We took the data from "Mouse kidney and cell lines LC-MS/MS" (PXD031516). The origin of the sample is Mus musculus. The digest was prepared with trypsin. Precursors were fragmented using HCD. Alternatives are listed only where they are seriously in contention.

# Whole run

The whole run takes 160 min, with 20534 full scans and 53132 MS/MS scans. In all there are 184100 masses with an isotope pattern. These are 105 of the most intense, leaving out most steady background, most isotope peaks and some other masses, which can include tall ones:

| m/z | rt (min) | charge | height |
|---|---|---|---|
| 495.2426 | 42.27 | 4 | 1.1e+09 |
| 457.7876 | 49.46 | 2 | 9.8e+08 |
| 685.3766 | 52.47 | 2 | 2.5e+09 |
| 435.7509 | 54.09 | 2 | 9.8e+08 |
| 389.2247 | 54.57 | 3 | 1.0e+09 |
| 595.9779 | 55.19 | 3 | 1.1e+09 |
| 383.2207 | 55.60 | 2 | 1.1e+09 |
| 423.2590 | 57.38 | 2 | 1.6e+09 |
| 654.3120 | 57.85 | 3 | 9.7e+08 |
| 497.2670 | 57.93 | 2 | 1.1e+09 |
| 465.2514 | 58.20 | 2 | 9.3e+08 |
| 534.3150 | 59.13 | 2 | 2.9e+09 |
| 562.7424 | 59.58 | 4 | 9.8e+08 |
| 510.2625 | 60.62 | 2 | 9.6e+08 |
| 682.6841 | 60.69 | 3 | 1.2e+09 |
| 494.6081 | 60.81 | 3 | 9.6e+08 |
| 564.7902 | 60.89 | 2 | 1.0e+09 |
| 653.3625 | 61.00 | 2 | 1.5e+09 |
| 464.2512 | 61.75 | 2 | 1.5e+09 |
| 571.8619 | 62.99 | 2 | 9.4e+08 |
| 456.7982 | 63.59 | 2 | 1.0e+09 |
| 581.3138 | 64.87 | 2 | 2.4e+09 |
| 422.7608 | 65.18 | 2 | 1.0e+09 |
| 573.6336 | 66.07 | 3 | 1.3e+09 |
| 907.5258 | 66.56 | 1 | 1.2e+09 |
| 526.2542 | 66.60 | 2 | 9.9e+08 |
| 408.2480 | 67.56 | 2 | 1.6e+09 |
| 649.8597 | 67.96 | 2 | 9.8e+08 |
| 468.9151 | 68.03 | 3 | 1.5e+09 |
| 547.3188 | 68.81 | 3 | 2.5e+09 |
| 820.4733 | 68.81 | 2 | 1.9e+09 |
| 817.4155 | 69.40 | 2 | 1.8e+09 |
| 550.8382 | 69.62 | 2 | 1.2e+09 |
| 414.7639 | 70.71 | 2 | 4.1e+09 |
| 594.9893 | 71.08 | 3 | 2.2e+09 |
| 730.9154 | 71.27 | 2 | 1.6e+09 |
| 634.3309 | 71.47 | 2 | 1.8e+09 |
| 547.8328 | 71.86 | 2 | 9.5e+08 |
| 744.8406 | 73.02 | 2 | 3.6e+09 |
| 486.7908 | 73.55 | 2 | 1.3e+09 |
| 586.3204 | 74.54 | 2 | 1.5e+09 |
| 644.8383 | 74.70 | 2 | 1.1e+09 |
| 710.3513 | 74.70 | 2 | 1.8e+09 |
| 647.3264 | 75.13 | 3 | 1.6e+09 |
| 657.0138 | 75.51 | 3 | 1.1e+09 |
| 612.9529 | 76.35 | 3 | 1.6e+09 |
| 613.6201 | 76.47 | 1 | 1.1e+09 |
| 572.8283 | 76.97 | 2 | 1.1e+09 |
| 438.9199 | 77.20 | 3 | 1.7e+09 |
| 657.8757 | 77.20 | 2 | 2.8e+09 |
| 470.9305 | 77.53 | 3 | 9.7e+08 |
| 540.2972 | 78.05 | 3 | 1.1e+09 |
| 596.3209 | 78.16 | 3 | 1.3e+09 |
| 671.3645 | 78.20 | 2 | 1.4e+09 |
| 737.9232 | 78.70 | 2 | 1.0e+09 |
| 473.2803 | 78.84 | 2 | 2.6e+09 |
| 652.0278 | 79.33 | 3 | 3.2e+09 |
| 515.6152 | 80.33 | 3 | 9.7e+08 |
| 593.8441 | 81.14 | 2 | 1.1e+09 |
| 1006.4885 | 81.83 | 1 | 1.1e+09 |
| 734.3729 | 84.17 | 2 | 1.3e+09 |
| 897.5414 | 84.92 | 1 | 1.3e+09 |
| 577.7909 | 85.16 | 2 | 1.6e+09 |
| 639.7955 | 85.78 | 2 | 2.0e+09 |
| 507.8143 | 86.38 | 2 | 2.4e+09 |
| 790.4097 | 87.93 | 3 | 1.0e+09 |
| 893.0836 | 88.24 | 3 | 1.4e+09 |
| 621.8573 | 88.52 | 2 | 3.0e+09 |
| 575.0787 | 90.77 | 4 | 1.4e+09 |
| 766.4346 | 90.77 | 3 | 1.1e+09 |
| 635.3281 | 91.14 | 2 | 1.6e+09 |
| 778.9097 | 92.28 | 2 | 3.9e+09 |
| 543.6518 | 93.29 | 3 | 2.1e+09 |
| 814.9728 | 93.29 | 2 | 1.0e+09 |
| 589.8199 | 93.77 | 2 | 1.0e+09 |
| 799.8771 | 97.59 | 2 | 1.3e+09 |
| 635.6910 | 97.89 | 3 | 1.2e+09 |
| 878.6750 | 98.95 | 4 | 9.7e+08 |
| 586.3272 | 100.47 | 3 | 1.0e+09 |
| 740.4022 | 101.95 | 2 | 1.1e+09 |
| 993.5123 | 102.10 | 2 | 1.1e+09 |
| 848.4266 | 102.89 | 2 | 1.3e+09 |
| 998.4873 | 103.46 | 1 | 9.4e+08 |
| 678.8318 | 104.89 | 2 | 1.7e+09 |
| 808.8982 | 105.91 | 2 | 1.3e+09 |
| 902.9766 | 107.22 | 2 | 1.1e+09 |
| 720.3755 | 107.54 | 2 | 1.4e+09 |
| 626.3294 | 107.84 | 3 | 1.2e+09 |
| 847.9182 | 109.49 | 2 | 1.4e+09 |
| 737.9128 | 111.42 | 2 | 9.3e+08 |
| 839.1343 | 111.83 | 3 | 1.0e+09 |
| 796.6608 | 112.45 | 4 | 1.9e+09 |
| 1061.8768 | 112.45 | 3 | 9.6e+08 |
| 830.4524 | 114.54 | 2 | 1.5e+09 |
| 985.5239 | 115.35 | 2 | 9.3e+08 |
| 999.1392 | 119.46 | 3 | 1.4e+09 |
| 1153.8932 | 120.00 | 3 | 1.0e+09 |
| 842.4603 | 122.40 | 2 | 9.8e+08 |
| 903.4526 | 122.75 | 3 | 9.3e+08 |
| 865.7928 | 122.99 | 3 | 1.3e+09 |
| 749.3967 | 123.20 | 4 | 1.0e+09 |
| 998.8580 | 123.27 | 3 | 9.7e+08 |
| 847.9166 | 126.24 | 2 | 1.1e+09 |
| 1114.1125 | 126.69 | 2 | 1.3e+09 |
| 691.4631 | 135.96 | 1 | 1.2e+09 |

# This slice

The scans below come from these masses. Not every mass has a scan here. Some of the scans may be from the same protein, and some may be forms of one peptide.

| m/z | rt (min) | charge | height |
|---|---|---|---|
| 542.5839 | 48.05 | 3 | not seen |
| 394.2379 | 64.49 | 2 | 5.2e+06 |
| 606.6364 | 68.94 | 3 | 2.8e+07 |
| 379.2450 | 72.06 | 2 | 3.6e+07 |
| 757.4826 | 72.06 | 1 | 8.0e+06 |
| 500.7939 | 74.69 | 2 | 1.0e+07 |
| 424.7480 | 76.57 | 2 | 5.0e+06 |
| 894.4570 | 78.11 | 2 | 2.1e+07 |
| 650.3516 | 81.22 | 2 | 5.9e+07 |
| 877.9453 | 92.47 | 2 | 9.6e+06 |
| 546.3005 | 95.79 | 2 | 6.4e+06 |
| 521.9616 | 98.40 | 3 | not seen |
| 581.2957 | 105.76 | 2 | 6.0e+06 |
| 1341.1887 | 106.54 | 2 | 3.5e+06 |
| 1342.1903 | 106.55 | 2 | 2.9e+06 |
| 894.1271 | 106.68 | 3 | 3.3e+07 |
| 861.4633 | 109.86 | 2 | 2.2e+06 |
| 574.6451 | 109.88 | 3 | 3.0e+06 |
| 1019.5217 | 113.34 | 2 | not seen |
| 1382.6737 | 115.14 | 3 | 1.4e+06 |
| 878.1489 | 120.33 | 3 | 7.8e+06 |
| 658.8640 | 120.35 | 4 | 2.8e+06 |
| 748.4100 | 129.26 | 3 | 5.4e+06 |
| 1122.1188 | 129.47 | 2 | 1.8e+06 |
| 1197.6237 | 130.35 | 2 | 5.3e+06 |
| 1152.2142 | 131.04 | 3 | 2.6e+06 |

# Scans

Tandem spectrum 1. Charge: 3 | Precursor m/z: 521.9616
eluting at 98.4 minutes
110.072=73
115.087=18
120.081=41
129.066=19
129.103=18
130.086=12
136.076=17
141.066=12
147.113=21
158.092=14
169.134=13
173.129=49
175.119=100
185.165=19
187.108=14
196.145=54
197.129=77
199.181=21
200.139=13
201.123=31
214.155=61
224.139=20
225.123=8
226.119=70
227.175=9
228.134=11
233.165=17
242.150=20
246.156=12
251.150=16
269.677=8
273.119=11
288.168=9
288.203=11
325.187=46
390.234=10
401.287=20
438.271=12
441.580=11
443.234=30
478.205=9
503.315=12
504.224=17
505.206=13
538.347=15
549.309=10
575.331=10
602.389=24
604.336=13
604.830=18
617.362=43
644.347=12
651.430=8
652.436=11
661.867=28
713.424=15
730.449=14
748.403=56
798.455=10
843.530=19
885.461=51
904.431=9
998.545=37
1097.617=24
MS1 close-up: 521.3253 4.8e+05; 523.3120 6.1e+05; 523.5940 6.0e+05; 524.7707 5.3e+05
Proposed sequence: QLPQVLHMSELLR, 0.99
From: Superkiller complex protein 2 (Skic2, Q6NZR5)
Peak annotations: 175.119 is y1 | 288.203 is y2 | 401.287 is y3 | 617.362 is y5 | 748.403 is y6 | 885.461 is y7 | 443.234 is y7(2+) | 998.545 is y8 | 1097.617 is y9 | 549.309 is y9(2+) | 661.867 is y11(2+) | 441.580 is y11(3+) | 242.150 is b2 | 158.092 is y1-NH3 | 604.336 is y10-H2O(2+) | 604.830 is y10-NH3(2+) | 224.139 is b2-H2O | 225.123 is b2-NH3 | 798.455 is b7-H2O | 214.155 is a2 | 199.181 is internal LL-CO | 200.139 is internal QV-CO | 226.119 is internal PQ | 227.175 is internal LL | 228.134 is internal QV | 251.150 is internal LH | 325.187 is internal PQV | 438.271 is internal LPQV | 575.331 is internal PQVLH | 110.072 is immonium H

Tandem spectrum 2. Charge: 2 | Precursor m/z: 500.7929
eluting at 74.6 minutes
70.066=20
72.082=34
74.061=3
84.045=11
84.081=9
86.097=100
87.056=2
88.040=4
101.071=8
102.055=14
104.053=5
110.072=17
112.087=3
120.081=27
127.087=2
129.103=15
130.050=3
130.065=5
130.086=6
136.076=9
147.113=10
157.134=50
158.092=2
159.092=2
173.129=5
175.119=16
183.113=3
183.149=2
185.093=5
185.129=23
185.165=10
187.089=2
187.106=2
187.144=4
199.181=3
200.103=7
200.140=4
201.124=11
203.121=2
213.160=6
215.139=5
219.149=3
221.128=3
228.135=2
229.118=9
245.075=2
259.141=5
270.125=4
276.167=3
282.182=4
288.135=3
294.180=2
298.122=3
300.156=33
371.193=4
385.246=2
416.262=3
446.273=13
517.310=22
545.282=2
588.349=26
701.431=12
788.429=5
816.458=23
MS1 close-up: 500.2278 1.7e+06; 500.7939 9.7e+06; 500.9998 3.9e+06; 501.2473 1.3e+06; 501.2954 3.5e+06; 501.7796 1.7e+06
Proposed sequence: ALDLAAGITR, 0.99
From: Receptor expression-enhancing protein 6 (Reep6, Q9JM62)
Peak annotations: 175.119 is y1 | 276.167 is y2 | 446.273 is y4 | 517.310 is y5 | 588.349 is y6 | 701.431 is y7 | 816.458 is y8 | 185.129 is b2 | 300.156 is b3 | 158.092 is y1-NH3 | 259.141 is y2-NH3 | 157.134 is a2 | 187.144 is internal IT-CO | 200.103 is internal AAG | 201.124 is internal LD-CO | 215.139 is internal IT | 229.118 is internal LD | 371.193 is internal DLAA | 74.061 is immonium T | 86.097 is immonium L/I | 88.040 is immonium D | 112.087 is immonium R-NH3

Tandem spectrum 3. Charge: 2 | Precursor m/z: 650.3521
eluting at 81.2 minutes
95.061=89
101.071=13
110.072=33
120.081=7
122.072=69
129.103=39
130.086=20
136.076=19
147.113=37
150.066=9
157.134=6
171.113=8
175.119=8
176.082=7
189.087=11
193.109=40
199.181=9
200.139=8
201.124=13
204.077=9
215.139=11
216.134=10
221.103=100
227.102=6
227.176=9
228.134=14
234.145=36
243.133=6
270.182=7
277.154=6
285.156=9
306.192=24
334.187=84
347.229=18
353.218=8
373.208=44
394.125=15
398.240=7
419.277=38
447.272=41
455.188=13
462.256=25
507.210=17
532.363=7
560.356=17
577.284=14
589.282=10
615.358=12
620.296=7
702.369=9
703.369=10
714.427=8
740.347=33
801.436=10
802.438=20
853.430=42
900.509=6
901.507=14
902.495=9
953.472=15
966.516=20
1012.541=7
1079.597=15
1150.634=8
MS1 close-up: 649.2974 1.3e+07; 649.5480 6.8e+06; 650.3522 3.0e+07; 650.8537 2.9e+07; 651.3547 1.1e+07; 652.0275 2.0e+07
Proposed sequence: AIPAQNSRDLSK, 0.90
From: GAS2-like protein 3 (Gas2l3, Q3UWW6)
Peak annotations: 147.113 is y1 | 234.145 is y2 | 347.229 is y3 | 462.256 is y4 | 353.218 is b4 | 953.472 is b9 | 129.103 is y1-H2O | 130.086 is y1-NH3 | 216.134 is y2-H2O | 157.134 is a2 | 101.071 is immonium Q
Probably mixed in: LGVQVVITDPEK (2+), giving 171.113 is b2 | 270.182 is b3 | 373.208 is y3 | 398.240 is b4 | 589.282 is y5 | 702.369 is y6 | 801.436 is y7 | 900.509 is y8

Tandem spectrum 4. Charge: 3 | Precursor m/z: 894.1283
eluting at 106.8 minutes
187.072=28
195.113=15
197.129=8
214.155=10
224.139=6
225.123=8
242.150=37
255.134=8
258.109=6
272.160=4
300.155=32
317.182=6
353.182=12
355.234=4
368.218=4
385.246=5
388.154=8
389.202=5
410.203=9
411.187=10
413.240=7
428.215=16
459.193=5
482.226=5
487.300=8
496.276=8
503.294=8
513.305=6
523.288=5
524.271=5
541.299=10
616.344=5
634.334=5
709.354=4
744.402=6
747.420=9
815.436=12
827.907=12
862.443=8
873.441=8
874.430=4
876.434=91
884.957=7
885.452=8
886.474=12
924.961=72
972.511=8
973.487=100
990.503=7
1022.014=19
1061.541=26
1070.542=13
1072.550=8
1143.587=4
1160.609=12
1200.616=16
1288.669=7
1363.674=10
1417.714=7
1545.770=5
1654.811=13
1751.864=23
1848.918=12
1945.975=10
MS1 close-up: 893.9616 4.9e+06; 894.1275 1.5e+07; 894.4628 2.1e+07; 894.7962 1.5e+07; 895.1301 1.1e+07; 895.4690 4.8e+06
Proposed sequence: GELQLPPPPPPGHYGAWAAQELQAR, 0.99
From: Splicing factor 3B subunit 2 (Sf3b2, Q3UJB0)
Peak annotations: 487.300 is y4 | 616.344 is y5 | 744.402 is y6 | 815.436 is y7 | 886.474 is y8 | 1072.550 is y9 | 1143.587 is y10 | 1200.616 is y11 | 1363.674 is y12 | 1654.811 is y15 | 827.907 is y15(2+) | 1751.864 is y16 | 876.434 is y16(2+) | 1848.918 is y17 | 924.961 is y17(2+) | 1945.975 is y18 | 973.487 is y18(2+) | 1022.014 is y19(2+) | 1070.542 is y20(2+) | 187.072 is b2 | 300.155 is b3 | 428.215 is b4 | 541.299 is b5 | 1061.541 is y20-H2O(2+) | 410.203 is b4-H2O | 411.187 is b4-NH3 | 523.288 is b5-H2O | 524.271 is b5-NH3 | 272.160 is a3 | 513.305 is a5 | 195.113 is internal PP | 214.155 is internal LQ-CO | 242.150 is internal LQ | 258.109 is internal QE | 355.234 is internal LQL

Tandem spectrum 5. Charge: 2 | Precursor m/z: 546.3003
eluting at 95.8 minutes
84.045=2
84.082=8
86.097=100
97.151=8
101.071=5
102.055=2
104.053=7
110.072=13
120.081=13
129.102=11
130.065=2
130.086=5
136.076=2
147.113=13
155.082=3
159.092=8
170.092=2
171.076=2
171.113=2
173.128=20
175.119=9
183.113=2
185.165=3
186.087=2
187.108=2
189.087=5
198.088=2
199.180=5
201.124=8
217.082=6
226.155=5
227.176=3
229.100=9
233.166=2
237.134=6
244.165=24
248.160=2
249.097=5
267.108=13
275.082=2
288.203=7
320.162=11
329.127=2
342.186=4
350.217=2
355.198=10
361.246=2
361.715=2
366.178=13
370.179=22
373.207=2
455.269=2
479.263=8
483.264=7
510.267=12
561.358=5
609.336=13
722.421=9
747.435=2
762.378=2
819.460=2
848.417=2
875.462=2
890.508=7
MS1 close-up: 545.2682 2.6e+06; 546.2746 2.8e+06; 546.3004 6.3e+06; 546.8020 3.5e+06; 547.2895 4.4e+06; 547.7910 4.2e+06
Proposed sequence: C[Pyro-carbamidomethyl]LLLVHEPK, 0.70; alternatively another sequence or form, 0.30
From: Kinesin-like protein KIF2C (Kif2c, Q922S8), if the peptide is right
Peak annotations: 147.113 is y1 | 244.165 is y2 | 373.207 is y3 | 510.267 is y4 | 609.336 is y5 | 722.421 is y6 | 361.715 is y6(2+) | 370.179 is b3 | 483.264 is b4 | 129.102 is y1-H2O | 130.086 is y1-NH3 | 226.155 is y2-H2O | 355.198 is y3-H2O | 229.100 is a2 | 342.186 is a3 | 455.269 is a4 | 199.180 is internal LL-CO | 227.176 is internal LL | 237.134 is internal VH | 249.097 is internal HE-H2O | 267.108 is internal HE | 350.217 is internal LVH | 366.178 is internal VHE | 479.263 is internal LVHE | 84.045 is immonium E-H2O | 84.082 is immonium K-NH3 | 86.097 is immonium L/I | 102.055 is immonium E | 110.072 is immonium H

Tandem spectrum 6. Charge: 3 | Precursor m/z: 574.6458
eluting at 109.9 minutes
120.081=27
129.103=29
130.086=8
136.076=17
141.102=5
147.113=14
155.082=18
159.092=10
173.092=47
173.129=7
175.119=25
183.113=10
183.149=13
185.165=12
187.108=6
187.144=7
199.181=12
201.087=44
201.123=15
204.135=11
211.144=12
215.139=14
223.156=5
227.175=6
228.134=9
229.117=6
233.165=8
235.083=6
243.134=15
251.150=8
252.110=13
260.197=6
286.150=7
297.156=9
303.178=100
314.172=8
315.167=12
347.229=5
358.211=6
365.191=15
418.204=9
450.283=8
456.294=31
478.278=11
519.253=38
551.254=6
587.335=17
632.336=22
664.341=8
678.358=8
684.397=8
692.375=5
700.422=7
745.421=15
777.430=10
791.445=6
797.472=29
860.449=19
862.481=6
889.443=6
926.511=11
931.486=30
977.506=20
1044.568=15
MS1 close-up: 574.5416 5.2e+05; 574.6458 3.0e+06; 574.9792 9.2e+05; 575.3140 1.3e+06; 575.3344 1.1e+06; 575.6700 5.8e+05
Proposed sequence: AEIINHLADLLTDQR, 0.99
From: Delta-1-pyrroline-5-carboxylate synthase (Aldh18a1, Q9Z110)
Peak annotations: 175.119 is y1 | 303.178 is y2 | 418.204 is y3 | 519.253 is y4 | 632.336 is y5 | 745.421 is y6 | 860.449 is y7 | 931.486 is y8 | 1044.568 is y9 | 201.087 is b2 | 314.172 is b3 | 678.358 is b6 | 791.445 is b7 | 862.481 is b8 | 977.506 is b9 | 286.150 is y2-NH3 | 173.092 is a2 | 187.144 is internal LT-CO | 199.181 is internal II-CO | 201.123 is internal DL-CO | 215.139 is internal LT | 223.156 is internal HL-CO | 227.175 is internal II | 228.134 is internal IN | 229.117 is internal DL | 243.134 is internal EI | 251.150 is internal HL | 252.110 is internal NH | 365.191 is internal INH | 478.278 is internal IINH

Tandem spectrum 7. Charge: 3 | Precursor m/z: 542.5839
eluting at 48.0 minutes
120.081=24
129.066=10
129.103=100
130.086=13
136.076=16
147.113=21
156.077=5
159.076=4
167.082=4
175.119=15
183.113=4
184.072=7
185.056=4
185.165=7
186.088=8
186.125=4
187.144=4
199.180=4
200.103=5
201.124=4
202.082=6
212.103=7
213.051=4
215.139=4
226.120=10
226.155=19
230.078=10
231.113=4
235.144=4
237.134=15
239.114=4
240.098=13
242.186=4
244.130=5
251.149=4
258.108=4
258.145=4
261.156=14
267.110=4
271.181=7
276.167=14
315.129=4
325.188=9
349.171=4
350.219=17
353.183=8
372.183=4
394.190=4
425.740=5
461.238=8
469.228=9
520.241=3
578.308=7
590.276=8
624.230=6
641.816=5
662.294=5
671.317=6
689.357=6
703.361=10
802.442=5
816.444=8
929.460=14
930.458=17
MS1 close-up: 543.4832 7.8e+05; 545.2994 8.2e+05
Proposed sequence: NDNAEEHLLEAENK, 0.99
From: B-cell receptor-associated protein 29 (Bcap29, Q61334)
Peak annotations: 147.113 is y1 | 261.156 is y2 | 461.238 is y4 | 590.276 is y5 | 703.361 is y6 | 816.444 is y7 | 641.816 is y11(2+) | 230.078 is b2 | 129.103 is y1-H2O | 130.086 is y1-NH3 | 244.130 is y2-NH3 | 372.183 is y3-H2O | 213.051 is b2-NH3 | 202.082 is a2

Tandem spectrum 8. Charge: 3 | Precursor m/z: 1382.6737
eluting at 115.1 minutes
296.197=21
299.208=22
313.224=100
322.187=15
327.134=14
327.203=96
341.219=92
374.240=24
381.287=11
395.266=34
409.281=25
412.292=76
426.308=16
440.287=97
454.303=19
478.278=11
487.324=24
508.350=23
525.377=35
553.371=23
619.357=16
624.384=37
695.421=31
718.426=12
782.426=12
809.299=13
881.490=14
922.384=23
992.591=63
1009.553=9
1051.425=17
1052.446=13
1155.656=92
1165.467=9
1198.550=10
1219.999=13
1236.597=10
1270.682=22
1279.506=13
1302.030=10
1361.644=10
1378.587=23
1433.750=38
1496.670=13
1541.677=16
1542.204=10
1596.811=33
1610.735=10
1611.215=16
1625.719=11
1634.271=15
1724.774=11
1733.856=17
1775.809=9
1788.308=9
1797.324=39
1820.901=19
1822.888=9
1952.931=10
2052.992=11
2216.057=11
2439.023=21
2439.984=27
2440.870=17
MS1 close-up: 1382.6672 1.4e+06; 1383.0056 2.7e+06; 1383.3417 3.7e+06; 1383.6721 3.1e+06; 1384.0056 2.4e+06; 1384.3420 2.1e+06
Proposed sequence: LGGIVLPNDGQC[Carbamidomethyl]HLENNVYTMSHYYDYPSIAHLVQK, 0.99
From: Integrin beta-1 (Itgb1, P09055)
Peak annotations: 374.240 is y3 | 487.324 is y4 | 624.384 is y5 | 695.421 is y6 | 992.591 is y9 | 1155.656 is y10 | 1270.682 is y11 | 1433.750 is y12 | 1596.811 is y13 | 1733.856 is y14 | 1820.901 is y15 | 2052.992 is y17 | 2216.057 is y18 | 1634.271 is y27(2+) | 1797.324 is y30(2+) | 341.219 is b4 | 440.287 is b5 | 553.371 is b6 | 1788.308 is y30-H2O(2+) | 1198.550 is b22-NH3(2+) | 313.224 is a4 | 412.292 is a5 | 525.377 is a6 | 322.187 is internal IAH | 327.134 is internal YY | 327.203 is internal GGIV | 478.278 is internal HLVQ | 619.357 is internal PSIAHL

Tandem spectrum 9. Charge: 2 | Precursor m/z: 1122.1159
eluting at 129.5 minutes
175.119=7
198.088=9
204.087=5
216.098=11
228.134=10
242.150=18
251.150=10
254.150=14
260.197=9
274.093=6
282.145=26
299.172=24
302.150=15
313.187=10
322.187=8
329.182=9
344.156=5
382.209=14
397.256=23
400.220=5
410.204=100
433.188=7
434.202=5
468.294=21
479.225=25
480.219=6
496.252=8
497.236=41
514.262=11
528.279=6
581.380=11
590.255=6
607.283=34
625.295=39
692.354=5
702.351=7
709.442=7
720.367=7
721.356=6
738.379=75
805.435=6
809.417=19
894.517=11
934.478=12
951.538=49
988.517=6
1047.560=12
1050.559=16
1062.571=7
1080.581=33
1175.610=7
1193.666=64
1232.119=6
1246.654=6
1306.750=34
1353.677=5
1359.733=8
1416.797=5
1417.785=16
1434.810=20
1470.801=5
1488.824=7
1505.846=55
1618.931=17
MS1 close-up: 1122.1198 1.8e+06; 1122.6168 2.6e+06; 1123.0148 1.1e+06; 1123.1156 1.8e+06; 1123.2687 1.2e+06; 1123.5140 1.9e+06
Proposed sequence: [Gln->pyro-Glu]-QGLQSQIAQILEGGQQLAHLK, 0.99
From: Nestin (Nes, Q6P5H2)
Peak annotations: 260.197 is y2 | 397.256 is y3 | 468.294 is y4 | 581.380 is y5 | 709.442 is y6 | 894.517 is y8 | 951.538 is y9 | 1080.581 is y10 | 1193.666 is y11 | 1306.750 is y12 | 1434.810 is y13 | 1505.846 is y14 | 1618.931 is y15 | 282.145 is b3 | 410.204 is b4 | 497.236 is b5 | 625.295 is b6 | 738.379 is b7 | 809.417 is b8 | 1050.559 is b10 | 1062.571 is y10-H2O | 1416.797 is y13-H2O | 1417.785 is y13-NH3 | 1488.824 is y14-NH3 | 479.225 is b5-H2O | 607.283 is b6-H2O | 720.367 is b7-H2O | 721.356 is b7-NH3 | 254.150 is a3 | 382.209 is a4 | 198.088 is internal QS-H2O | 216.098 is internal QS | 242.150 is internal LQ | 251.150 is internal HL | 299.172 is internal GLQ | 313.187 is internal QIA | 322.187 is internal LAH | 329.182 is internal LQS | 344.156 is internal QSQ | 400.220 is internal SQIA

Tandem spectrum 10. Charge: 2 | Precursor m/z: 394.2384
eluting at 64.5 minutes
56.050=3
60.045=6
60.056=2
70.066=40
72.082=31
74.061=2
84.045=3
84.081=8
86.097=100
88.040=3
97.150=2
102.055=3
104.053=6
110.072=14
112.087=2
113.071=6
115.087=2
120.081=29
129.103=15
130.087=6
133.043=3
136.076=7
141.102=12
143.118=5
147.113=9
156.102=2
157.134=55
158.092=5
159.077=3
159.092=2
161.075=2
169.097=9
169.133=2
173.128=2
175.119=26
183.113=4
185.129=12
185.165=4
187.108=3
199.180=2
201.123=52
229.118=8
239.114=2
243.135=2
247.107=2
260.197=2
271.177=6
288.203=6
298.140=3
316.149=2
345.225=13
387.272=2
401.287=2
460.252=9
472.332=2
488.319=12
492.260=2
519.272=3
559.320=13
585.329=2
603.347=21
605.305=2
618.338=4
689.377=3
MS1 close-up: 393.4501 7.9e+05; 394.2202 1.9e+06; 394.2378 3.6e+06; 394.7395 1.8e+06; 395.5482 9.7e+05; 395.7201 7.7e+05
Proposed sequence: ALDSILR, 0.90
From: FRY like transcription coactivator (Fryl, F8VQ05) (or a close relative)
Peak annotations: 175.119 is y1 | 288.203 is y2 | 401.287 is y3 | 488.319 is y4 | 603.347 is y5 | 185.129 is b2 | 158.092 is y1-NH3 | 271.177 is y2-NH3 | 157.134 is a2 | 298.140 is internal LDS-H2O | 316.149 is internal LDS | 60.045 is immonium S | 86.097 is immonium L/I | 88.040 is immonium D | 112.087 is immonium R-NH3

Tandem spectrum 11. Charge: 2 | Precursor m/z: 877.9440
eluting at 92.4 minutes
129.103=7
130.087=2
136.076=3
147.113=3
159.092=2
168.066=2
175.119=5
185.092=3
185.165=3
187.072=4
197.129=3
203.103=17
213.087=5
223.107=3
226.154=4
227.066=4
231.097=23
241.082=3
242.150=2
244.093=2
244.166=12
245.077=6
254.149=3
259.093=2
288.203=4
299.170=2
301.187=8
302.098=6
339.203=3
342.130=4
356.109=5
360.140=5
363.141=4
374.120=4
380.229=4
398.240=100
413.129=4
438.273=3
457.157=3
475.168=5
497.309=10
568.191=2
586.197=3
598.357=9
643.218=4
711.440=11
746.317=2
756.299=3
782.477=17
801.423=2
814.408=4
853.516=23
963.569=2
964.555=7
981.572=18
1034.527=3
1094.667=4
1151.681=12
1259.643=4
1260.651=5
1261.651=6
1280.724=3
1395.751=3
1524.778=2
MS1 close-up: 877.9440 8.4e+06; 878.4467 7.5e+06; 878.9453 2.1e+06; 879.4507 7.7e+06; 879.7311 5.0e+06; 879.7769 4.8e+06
Proposed sequence: TEEDEGLQAALTVPGPK, 0.99
From: Nestin (Nes, Q6P5H2)
Peak annotations: 147.113 is y1 | 244.166 is y2 | 301.187 is y3 | 398.240 is y4 | 497.309 is y5 | 598.357 is y6 | 711.440 is y7 | 782.477 is y8 | 853.516 is y9 | 981.572 is y10 | 1094.667 is y11 | 1151.681 is y12 | 1280.724 is y13 | 1395.751 is y14 | 1524.778 is y15 | 231.097 is b2 | 360.140 is b3 | 475.168 is b4 | 129.103 is y1-H2O | 130.087 is y1-NH3 | 226.154 is y2-H2O | 380.229 is y4-H2O | 963.569 is y10-H2O | 964.555 is y10-NH3 | 213.087 is b2-H2O | 342.130 is b3-H2O | 457.157 is b4-H2O | 586.197 is b5-H2O | 643.218 is b6-H2O | 756.299 is b7-H2O | 203.103 is a2 | 187.072 is internal EG | 197.129 is internal VP | 227.066 is internal ED-H2O | 241.082 is internal EE-H2O | 242.150 is internal LQ | 245.077 is internal ED | 254.149 is internal VPG | 259.093 is internal EE | 299.170 is internal GLQ | 302.098 is internal DEG | 356.109 is internal EED-H2O | 374.120 is internal EED

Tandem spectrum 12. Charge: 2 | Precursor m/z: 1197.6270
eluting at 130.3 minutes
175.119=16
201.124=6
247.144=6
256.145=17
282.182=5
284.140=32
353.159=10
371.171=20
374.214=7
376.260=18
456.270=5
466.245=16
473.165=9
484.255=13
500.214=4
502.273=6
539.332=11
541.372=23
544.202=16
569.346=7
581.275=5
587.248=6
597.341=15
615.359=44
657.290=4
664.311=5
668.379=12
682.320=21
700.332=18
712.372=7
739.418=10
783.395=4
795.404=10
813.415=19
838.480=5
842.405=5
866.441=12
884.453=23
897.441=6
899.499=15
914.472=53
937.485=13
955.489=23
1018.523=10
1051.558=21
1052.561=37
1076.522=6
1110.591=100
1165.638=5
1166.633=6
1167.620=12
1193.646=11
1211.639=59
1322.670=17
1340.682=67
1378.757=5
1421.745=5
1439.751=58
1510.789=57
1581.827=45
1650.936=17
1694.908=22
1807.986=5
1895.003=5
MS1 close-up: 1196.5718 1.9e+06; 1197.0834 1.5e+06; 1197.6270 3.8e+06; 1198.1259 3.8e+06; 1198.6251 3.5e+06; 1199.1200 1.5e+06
Proposed sequence: TDPWSLLAAVETPVPSDLQAQR, 0.90
From: Superkiller complex protein 2 (Skic2, Q6NZR5)
Peak annotations: 175.119 is y1 | 374.214 is y3 | 502.273 is y4 | 615.359 is y5 | 914.472 is y8 | 1110.591 is y10 | 1211.639 is y11 | 1340.682 is y12 | 1439.751 is y13 | 1510.789 is y14 | 1581.827 is y15 | 1694.908 is y16 | 1807.986 is y17 | 500.214 is b4 | 587.248 is b5 | 700.332 is b6 | 813.415 is b7 | 884.453 is b8 | 955.489 is b9 | 712.372 is y6-H2O | 897.441 is y8-NH3 | 1322.670 is y12-H2O | 1421.745 is y13-H2O | 682.320 is b6-H2O | 795.404 is b7-H2O | 866.441 is b8-H2O | 937.485 is b9-H2O | 201.124 is internal SL | 256.145 is internal PW-CO | 284.140 is internal PW | 353.159 is internal PWS-H2O | 371.171 is internal PWS | 484.255 is internal PWSL | 597.341 is internal PWSLL | 668.379 is internal PWSLLA

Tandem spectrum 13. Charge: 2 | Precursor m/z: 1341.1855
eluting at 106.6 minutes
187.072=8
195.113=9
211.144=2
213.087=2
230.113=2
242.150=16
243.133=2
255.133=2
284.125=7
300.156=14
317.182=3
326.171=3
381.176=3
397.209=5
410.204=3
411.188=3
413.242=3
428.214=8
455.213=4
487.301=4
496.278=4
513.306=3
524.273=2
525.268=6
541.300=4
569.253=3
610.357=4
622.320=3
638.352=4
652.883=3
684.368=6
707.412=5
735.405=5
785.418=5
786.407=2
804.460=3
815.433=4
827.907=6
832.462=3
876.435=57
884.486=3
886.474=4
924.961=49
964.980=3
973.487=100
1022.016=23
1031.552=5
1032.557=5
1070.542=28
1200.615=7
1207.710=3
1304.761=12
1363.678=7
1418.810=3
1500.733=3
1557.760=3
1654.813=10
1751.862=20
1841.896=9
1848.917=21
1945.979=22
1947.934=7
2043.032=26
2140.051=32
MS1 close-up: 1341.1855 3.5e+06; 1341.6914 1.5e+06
Proposed sequence: GELQLPPPPPPGHYGAWAAQELQAR selected as M+1, 0.99
From: Splicing factor 3B subunit 2 (Sf3b2, Q3UJB0)
Peak annotations: 487.301 is y4 | 815.433 is y7 | 886.474 is y8 | 1200.615 is y11 | 1363.678 is y12 | 1500.733 is y13 | 1557.760 is y14 | 1654.813 is y15 | 827.907 is y15(2+) | 1751.862 is y16 | 876.435 is y16(2+) | 1848.917 is y17 | 924.961 is y17(2+) | 1945.979 is y18 | 973.487 is y18(2+) | 2043.032 is y19 | 1022.016 is y19(2+) | 1070.542 is y20(2+) | 187.072 is b2 | 300.156 is b3 | 428.214 is b4 | 541.300 is b5 | 638.352 is b6 | 735.405 is b7 | 832.462 is b8 | 964.980 is y18-NH3(2+) | 410.204 is b4-H2O | 411.188 is b4-NH3 | 524.273 is b5-NH3 | 513.306 is a5 | 610.357 is a6 | 707.412 is a7 | 804.460 is a8 | 195.113 is internal PP | 211.144 is internal LP | 242.150 is internal LQ | 243.133 is internal EL

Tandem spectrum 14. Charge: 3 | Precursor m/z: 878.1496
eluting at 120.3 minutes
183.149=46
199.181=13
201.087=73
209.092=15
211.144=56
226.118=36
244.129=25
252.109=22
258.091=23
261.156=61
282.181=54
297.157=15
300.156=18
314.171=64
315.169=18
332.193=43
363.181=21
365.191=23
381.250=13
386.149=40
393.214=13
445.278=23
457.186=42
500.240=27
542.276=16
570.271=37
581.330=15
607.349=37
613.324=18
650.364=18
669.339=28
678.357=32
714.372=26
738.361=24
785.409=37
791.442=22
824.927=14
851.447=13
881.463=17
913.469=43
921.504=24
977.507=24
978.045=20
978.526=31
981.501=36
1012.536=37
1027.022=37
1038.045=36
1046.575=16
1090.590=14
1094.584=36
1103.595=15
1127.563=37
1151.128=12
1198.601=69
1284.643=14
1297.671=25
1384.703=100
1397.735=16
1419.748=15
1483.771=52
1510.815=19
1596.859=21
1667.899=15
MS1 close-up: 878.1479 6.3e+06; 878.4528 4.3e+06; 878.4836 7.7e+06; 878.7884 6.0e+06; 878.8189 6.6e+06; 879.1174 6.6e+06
Compared with scan 6, the neutral mass is about 910.51 Da heavier. Shared peaks include scan 6's b2, b3, b6, b7 and b9.
Proposed sequence: AEIINHLADLLTDQREEILLANK, 0.99
From: Delta-1-pyrroline-5-carboxylate synthase (Aldh18a1, Q9Z110)
Peak annotations: 261.156 is y2 | 332.193 is y3 | 445.278 is y4 | 607.349 is y10(2+) | 921.504 is y16(2+) | 978.045 is y17(2+) | 1046.575 is y18(2+) | 1103.595 is y19(2+) | 201.087 is b2 | 314.171 is b3 | 678.357 is b6 | 791.442 is b7 | 977.507 is b9 | 1090.590 is b10 | 1419.748 is b13 | 981.501 is b17(2+) | 1038.045 is b18(2+) | 1094.584 is b19(2+) | 1151.128 is b20(2+) | 244.129 is y2-NH3 | 315.169 is y3-NH3 | 650.364 is a6 | 300.156 is internal LAD | 365.191 is internal INH

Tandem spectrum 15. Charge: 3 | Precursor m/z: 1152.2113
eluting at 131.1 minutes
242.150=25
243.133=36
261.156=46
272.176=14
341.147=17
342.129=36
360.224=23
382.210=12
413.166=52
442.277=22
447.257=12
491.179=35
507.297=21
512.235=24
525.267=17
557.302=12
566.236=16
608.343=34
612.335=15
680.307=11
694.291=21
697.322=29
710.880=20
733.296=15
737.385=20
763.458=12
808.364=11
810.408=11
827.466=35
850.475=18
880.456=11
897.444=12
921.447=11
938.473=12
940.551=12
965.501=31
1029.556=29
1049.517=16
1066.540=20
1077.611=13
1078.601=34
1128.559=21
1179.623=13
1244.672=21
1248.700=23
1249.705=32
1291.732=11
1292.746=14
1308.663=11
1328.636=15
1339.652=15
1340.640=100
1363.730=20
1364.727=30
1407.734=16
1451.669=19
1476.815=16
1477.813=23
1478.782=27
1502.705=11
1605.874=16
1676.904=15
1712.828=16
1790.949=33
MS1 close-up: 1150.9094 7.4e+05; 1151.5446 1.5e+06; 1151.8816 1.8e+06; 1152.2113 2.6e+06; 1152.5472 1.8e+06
Proposed sequence: EIIQQGPNWLELSEMTDQPDYDLETFVNK selected as M+2, 0.90; alternatively EIIQQGPNWLELSEMTDQ[Deamidated]PDYDLETFVNK selected as M+1, 0.10
The 1 Da shift has two readings: isotope or deamidation.
From: Kinesin-like protein KIF2C (Kif2c, Q922S8)
Peak annotations, taking the likeliest candidate: 261.156 is y2 | 360.224 is y3 | 507.297 is y4 | 608.343 is y5 | 737.385 is y6 | 850.475 is y7 | 965.501 is y8 | 1128.559 is y9 | 1340.640 is y11 | 243.133 is b2 | 612.335 is b5 | 880.456 is b8 | 1066.540 is b9 | 1179.623 is b10 | 1308.663 is b11 | 1451.669 is y12-NH3 | 1049.517 is b9-NH3 | 341.147 is internal DQP | 491.179 is internal PDYD

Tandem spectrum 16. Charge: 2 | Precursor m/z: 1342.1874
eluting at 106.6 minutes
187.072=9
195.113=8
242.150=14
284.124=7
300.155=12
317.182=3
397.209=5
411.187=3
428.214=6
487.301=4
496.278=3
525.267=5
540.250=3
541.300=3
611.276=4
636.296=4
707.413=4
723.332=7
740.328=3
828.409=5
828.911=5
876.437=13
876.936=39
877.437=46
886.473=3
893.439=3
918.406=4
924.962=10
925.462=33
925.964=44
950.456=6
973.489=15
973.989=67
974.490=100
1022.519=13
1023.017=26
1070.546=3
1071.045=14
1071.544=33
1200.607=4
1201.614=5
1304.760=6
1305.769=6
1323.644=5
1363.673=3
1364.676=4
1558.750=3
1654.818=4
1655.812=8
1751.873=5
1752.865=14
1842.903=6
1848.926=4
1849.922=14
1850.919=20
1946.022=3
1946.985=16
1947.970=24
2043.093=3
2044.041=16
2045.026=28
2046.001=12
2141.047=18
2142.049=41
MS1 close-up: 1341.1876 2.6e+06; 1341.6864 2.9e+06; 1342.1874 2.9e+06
Proposed sequence: GELQLPPPPPPGHYGAWAAQ[Deamidated]ELQAR selected as M+2, 0.80; alternatively another sequence or form, 0.20
From: Splicing factor 3B subunit 2 (Sf3b2, Q3UJB0), if the peptide is right
Peak annotations: 487.301 is y4 | 1201.614 is y11 | 1364.676 is y12 | 1558.750 is y14 | 1655.812 is y15 | 828.409 is y15(2+) | 1752.865 is y16 | 876.936 is y16(2+) | 1849.922 is y17 | 925.462 is y17(2+) | 1946.985 is y18 | 973.989 is y18(2+) | 2044.041 is y19 | 1022.519 is y19(2+) | 2141.047 is y20 | 1071.045 is y20(2+) | 187.072 is b2 | 300.155 is b3 | 428.214 is b4 | 541.300 is b5 | 411.187 is b4-NH3 | 1848.926 is b18-NH3 | 924.962 is b18-NH3(2+) | 828.911 is y15(2+)+i | 877.437 is y16(2+)+i | 925.964 is y17(2+)+i | 974.490 is y18(2+)+i | 1023.017 is y19(2+)+i | 1071.544 is y20(2+)+i | 1850.919 is y17+i | 2142.049 is y20+i

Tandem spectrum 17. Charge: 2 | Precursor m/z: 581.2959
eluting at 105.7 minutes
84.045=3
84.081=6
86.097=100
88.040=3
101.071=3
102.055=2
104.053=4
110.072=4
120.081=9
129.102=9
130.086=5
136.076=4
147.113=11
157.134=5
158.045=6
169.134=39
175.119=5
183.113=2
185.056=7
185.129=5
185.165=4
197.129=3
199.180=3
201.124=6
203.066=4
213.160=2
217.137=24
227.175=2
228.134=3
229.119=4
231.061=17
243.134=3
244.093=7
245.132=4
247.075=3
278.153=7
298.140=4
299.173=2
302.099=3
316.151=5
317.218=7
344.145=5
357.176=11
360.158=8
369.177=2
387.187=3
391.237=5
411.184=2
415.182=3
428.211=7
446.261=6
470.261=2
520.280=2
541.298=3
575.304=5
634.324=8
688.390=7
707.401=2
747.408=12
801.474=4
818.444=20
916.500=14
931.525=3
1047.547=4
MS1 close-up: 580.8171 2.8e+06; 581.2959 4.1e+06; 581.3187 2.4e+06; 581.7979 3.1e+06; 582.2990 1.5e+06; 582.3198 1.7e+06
Proposed sequence: N[Deamidated]DIAINELMK, 0.95
From: 26S proteasome non-ATPase regulatory subunit 7 (Psmd7, P26516)
Peak annotations: 147.113 is y1 | 278.153 is y2 | 391.237 is y3 | 520.280 is y4 | 634.324 is y5 | 747.408 is y6 | 818.444 is y7 | 931.525 is y8 | 231.061 is b2 | 344.145 is b3 | 415.182 is b4 | 129.102 is y1-H2O | 130.086 is y1-NH3 | 88.040 is a1 | 203.066 is a2 | 316.151 is a3 | 387.187 is a4 | 157.134 is internal IA-CO | 185.129 is internal IA | 201.124 is internal DI-CO | 217.137 is internal LM-CO | 228.134 is internal IN | 229.119 is internal DI | 243.134 is internal EL | 244.093 is internal NE | 245.132 is internal LM | 299.173 is internal AIN | 357.176 is internal INE | 428.211 is internal AINE | 470.261 is internal INEL | 84.045 is immonium E-H2O | 84.081 is immonium K-NH3 | 86.097 is immonium L/I | 102.055 is immonium E | 104.053 is immonium M

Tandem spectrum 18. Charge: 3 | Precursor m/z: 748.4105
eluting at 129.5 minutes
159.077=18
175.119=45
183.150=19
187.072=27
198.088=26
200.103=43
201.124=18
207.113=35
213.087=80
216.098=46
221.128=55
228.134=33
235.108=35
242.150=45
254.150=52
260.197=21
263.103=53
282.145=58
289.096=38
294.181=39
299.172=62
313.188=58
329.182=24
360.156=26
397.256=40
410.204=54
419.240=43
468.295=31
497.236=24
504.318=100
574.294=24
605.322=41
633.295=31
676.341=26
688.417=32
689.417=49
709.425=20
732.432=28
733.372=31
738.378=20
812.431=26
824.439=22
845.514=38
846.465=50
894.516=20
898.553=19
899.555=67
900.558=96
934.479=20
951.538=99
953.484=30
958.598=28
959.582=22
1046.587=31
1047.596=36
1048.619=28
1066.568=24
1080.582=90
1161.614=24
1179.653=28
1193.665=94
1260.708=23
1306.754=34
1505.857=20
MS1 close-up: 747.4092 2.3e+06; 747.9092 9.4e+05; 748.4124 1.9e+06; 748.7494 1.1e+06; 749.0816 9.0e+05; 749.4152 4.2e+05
The same neutral mass as scan 9, at another charge and at about the same time. Recurring here: that scan's y3, y4, y8, y9, y10, y11, y12 and y14.
Proposed sequence: [Gln->pyro-Glu]-QGLQSQIAQILEGGQQLAHLK, 0.99
From: Nestin (Nes, Q6P5H2)
Peak annotations: 260.197 is y2 | 397.256 is y3 | 468.295 is y4 | 894.516 is y8 | 951.538 is y9 | 1080.582 is y10 | 1193.665 is y11 | 1306.754 is y12 | 1505.857 is y14 | 282.145 is b3 | 410.204 is b4 | 497.236 is b5 | 738.378 is b7 | 254.150 is a3 | 299.172 is internal GLQ | 313.188 is internal QIA | 329.182 is internal LQS

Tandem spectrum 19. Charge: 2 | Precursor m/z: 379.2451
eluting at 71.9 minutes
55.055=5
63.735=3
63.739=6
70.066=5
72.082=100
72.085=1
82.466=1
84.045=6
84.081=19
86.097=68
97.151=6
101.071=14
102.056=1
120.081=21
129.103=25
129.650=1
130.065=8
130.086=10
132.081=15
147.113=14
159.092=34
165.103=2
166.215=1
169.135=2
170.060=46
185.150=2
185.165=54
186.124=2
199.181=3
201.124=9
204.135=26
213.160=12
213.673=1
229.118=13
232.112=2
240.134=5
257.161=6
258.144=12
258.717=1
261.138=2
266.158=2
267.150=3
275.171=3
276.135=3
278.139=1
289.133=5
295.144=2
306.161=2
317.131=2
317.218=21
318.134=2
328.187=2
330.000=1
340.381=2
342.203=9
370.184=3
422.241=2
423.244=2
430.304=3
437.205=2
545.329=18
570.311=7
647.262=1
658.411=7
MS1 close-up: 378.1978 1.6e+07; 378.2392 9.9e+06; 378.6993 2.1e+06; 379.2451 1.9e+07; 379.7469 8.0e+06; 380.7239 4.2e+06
Proposed sequence: VLDILGK, 0.99
From: Nicotinamide phosphoribosyltransferase (Nampt, Q99KQ4)
Peak annotations: 147.113 is y1 | 204.135 is y2 | 317.218 is y3 | 430.304 is y4 | 545.329 is y5 | 658.411 is y6 | 213.160 is b2 | 328.187 is b3 | 129.103 is y1-H2O | 130.086 is y1-NH3 | 186.124 is y2-H2O | 185.165 is a2 | 201.124 is internal LD-CO | 229.118 is internal LD | 342.203 is internal LDI | 72.082 is immonium V | 84.081 is immonium K-NH3 | 86.097 is immonium L/I

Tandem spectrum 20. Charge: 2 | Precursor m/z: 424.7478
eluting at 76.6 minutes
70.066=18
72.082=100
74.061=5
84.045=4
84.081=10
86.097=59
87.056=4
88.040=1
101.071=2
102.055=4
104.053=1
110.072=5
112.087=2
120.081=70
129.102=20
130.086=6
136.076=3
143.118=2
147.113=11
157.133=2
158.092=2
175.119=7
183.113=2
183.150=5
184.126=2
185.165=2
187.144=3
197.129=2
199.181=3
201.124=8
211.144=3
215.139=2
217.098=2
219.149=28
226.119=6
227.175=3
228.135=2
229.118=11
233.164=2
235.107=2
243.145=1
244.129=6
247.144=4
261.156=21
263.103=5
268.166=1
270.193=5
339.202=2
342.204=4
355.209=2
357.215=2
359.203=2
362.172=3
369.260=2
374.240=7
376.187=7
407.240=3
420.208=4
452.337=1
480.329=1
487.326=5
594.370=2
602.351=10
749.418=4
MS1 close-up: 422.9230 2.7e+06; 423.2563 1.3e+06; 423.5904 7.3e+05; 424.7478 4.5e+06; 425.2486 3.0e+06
Proposed sequence: VFDLLNK, 0.99
From: Kinesin-like protein KIF2C (Kif2c, Q922S8)
Peak annotations: 147.113 is y1 | 261.156 is y2 | 374.240 is y3 | 487.326 is y4 | 602.351 is y5 | 749.418 is y6 | 247.144 is b2 | 362.172 is b3 | 129.102 is y1-H2O | 130.086 is y1-NH3 | 243.145 is y2-H2O | 244.129 is y2-NH3 | 357.215 is y3-NH3 | 219.149 is a2 | 199.181 is internal LL-CO | 201.124 is internal DL-CO | 227.175 is internal LL | 228.135 is internal LN | 229.118 is internal DL | 235.107 is internal FD-CO | 263.103 is internal FD | 342.204 is internal DLL | 376.187 is internal FDL | 72.082 is immonium V | 84.081 is immonium K-NH3 | 86.097 is immonium L/I | 87.056 is immonium N | 88.040 is immonium D | 120.081 is immonium F

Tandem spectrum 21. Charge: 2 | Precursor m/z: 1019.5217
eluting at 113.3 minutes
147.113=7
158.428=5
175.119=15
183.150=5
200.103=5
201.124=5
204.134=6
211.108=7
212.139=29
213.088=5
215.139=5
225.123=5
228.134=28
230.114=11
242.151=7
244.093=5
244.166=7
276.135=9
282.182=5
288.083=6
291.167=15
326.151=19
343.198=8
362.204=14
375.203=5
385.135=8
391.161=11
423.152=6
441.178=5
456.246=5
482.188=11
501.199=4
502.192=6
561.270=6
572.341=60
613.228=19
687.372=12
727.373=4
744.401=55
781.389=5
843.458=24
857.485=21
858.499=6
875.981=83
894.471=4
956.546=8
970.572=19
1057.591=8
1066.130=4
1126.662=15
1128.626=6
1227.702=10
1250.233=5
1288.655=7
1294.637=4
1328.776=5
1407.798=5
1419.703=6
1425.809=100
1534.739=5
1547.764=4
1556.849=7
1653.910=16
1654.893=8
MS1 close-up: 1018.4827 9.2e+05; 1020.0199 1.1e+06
Proposed sequence: DGDPPMPTTGVILPSGNTLR, 0.99
From: FRY like transcription coactivator (Fryl, F8VQ05)
Peak annotations: 175.119 is y1 | 744.401 is y7 | 857.485 is y8 | 970.572 is y9 | 1126.662 is y11 | 1227.702 is y12 | 1425.809 is y14 | 1556.849 is y15 | 1653.910 is y16 | 875.981 is y17(2+) | 288.083 is b3 | 385.135 is b4 | 482.188 is b5 | 613.228 is b6 | 1294.637 is b13 | 727.373 is y7-NH3 | 1407.798 is y14-H2O | 213.088 is internal DP | 215.139 is internal TL | 326.151 is internal PPM | 441.178 is internal DPPM | 456.246 is internal PTTGV
Probably mixed in: VQFQDMC[Carbamidomethyl]ATIGVDPLASGK (2+), giving 147.113 is y1 | 204.134 is y2 | 228.134 is b2 | 291.167 is y3 | 362.204 is y4 | 375.203 is b3 | 572.341 is y6 | 687.372 is y7 | 843.458 is y9 | 956.546 is y10 | 1057.591 is y11 | 1128.626 is y12 | 1288.655 is y13 | 1419.703 is y14

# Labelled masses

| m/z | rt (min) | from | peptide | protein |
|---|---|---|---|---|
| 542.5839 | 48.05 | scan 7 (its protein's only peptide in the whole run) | NDNAEEHLLEAENK | Bcap29 (rests on one peptide) |
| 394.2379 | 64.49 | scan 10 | ALDSILR | Fryl (or a close relative) |
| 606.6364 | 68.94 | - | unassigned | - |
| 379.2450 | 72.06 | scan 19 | VLDILGK | Nampt |
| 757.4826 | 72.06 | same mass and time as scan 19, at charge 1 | VLDILGK | Nampt |
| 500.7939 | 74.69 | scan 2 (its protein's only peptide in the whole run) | ALDLAAGITR | Reep6 (rests on one peptide) |
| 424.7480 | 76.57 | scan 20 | VFDLLNK | Kif2c |
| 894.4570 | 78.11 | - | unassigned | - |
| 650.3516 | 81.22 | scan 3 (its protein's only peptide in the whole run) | AIPAQNSRDLSK | Gas2l3 (rests on one peptide) |
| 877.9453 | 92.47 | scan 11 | TEEDEGLQAALTVPGPK | Nes |
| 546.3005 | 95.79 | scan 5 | C[Pyro-carbamidomethyl]LLLVHEPK (uncertain) | Kif2c, if the peptide is right |
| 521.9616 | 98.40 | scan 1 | QLPQVLHMSELLR | Skic2 |
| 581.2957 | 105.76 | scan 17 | N[Deamidated]DIAINELMK | Psmd7 |
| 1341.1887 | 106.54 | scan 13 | GELQLPPPPPPGHYGAWAAQELQAR selected as M+1 | Sf3b2 |
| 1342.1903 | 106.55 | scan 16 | GELQLPPPPPPGHYGAWAAQ[Deamidated]ELQAR selected as M+2 (uncertain) | Sf3b2, if the peptide is right |
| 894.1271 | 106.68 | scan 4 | GELQLPPPPPPGHYGAWAAQELQAR | Sf3b2 |
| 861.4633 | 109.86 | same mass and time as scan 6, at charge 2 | AEIINHLADLLTDQR | Aldh18a1 |
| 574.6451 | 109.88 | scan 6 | AEIINHLADLLTDQR | Aldh18a1 |
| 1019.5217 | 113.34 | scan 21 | DGDPPMPTTGVILPSGNTLR | Fryl |
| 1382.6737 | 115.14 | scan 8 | LGGIVLPNDGQC[Carbamidomethyl]HLENNVYTMSHYYDYPSIAHLVQK | Itgb1 |
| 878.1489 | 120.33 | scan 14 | AEIINHLADLLTDQREEILLANK | Aldh18a1 |
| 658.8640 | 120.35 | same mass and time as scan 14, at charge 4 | AEIINHLADLLTDQREEILLANK | Aldh18a1 |
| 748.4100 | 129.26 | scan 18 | [Gln->pyro-Glu]-QGLQSQIAQILEGGQQLAHLK | Nes |
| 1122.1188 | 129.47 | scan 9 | [Gln->pyro-Glu]-QGLQSQIAQILEGGQQLAHLK | Nes |
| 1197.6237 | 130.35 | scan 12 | TDPWSLLAAVETPVPSDLQAQR | Skic2 |
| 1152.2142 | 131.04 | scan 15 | EIIQQGPNWLELSEMTDQPDYDLETFVNK selected as M+2 | Kif2c |

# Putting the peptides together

- Scans 1 and 12: 2 peptides of Superkiller complex protein 2 (Skic2, Q6NZR5). These scans cover residues 85-106 and 614-626 of its 1244 residues.
- Scans 6 and 14: 2 peptides of Delta-1-pyrroline-5-carboxylate synthase (Aldh18a1, Q9Z110). These scans cover residues 386-408 of its 795 residues.
- Scans 9, 11 and 18: 2 peptides of Nestin (Nes, Q6P5H2). These scans cover residues 273-293 and 1459-1475 of its 1864 residues.
- Scans 10 and 21: 2 peptides of FRY like transcription coactivator (Fryl, F8VQ05). These scans cover residues 465-484 and 514-520 of its 3007 residues. 1 of the peptides could also come from a close relative.
- Scans 15 and 20: 2 peptides of Kinesin-like protein KIF2C (Kif2c, Q922S8). These scans cover residues 405-411 and 647-675 of its 721 residues. Scan 5 may belong here too.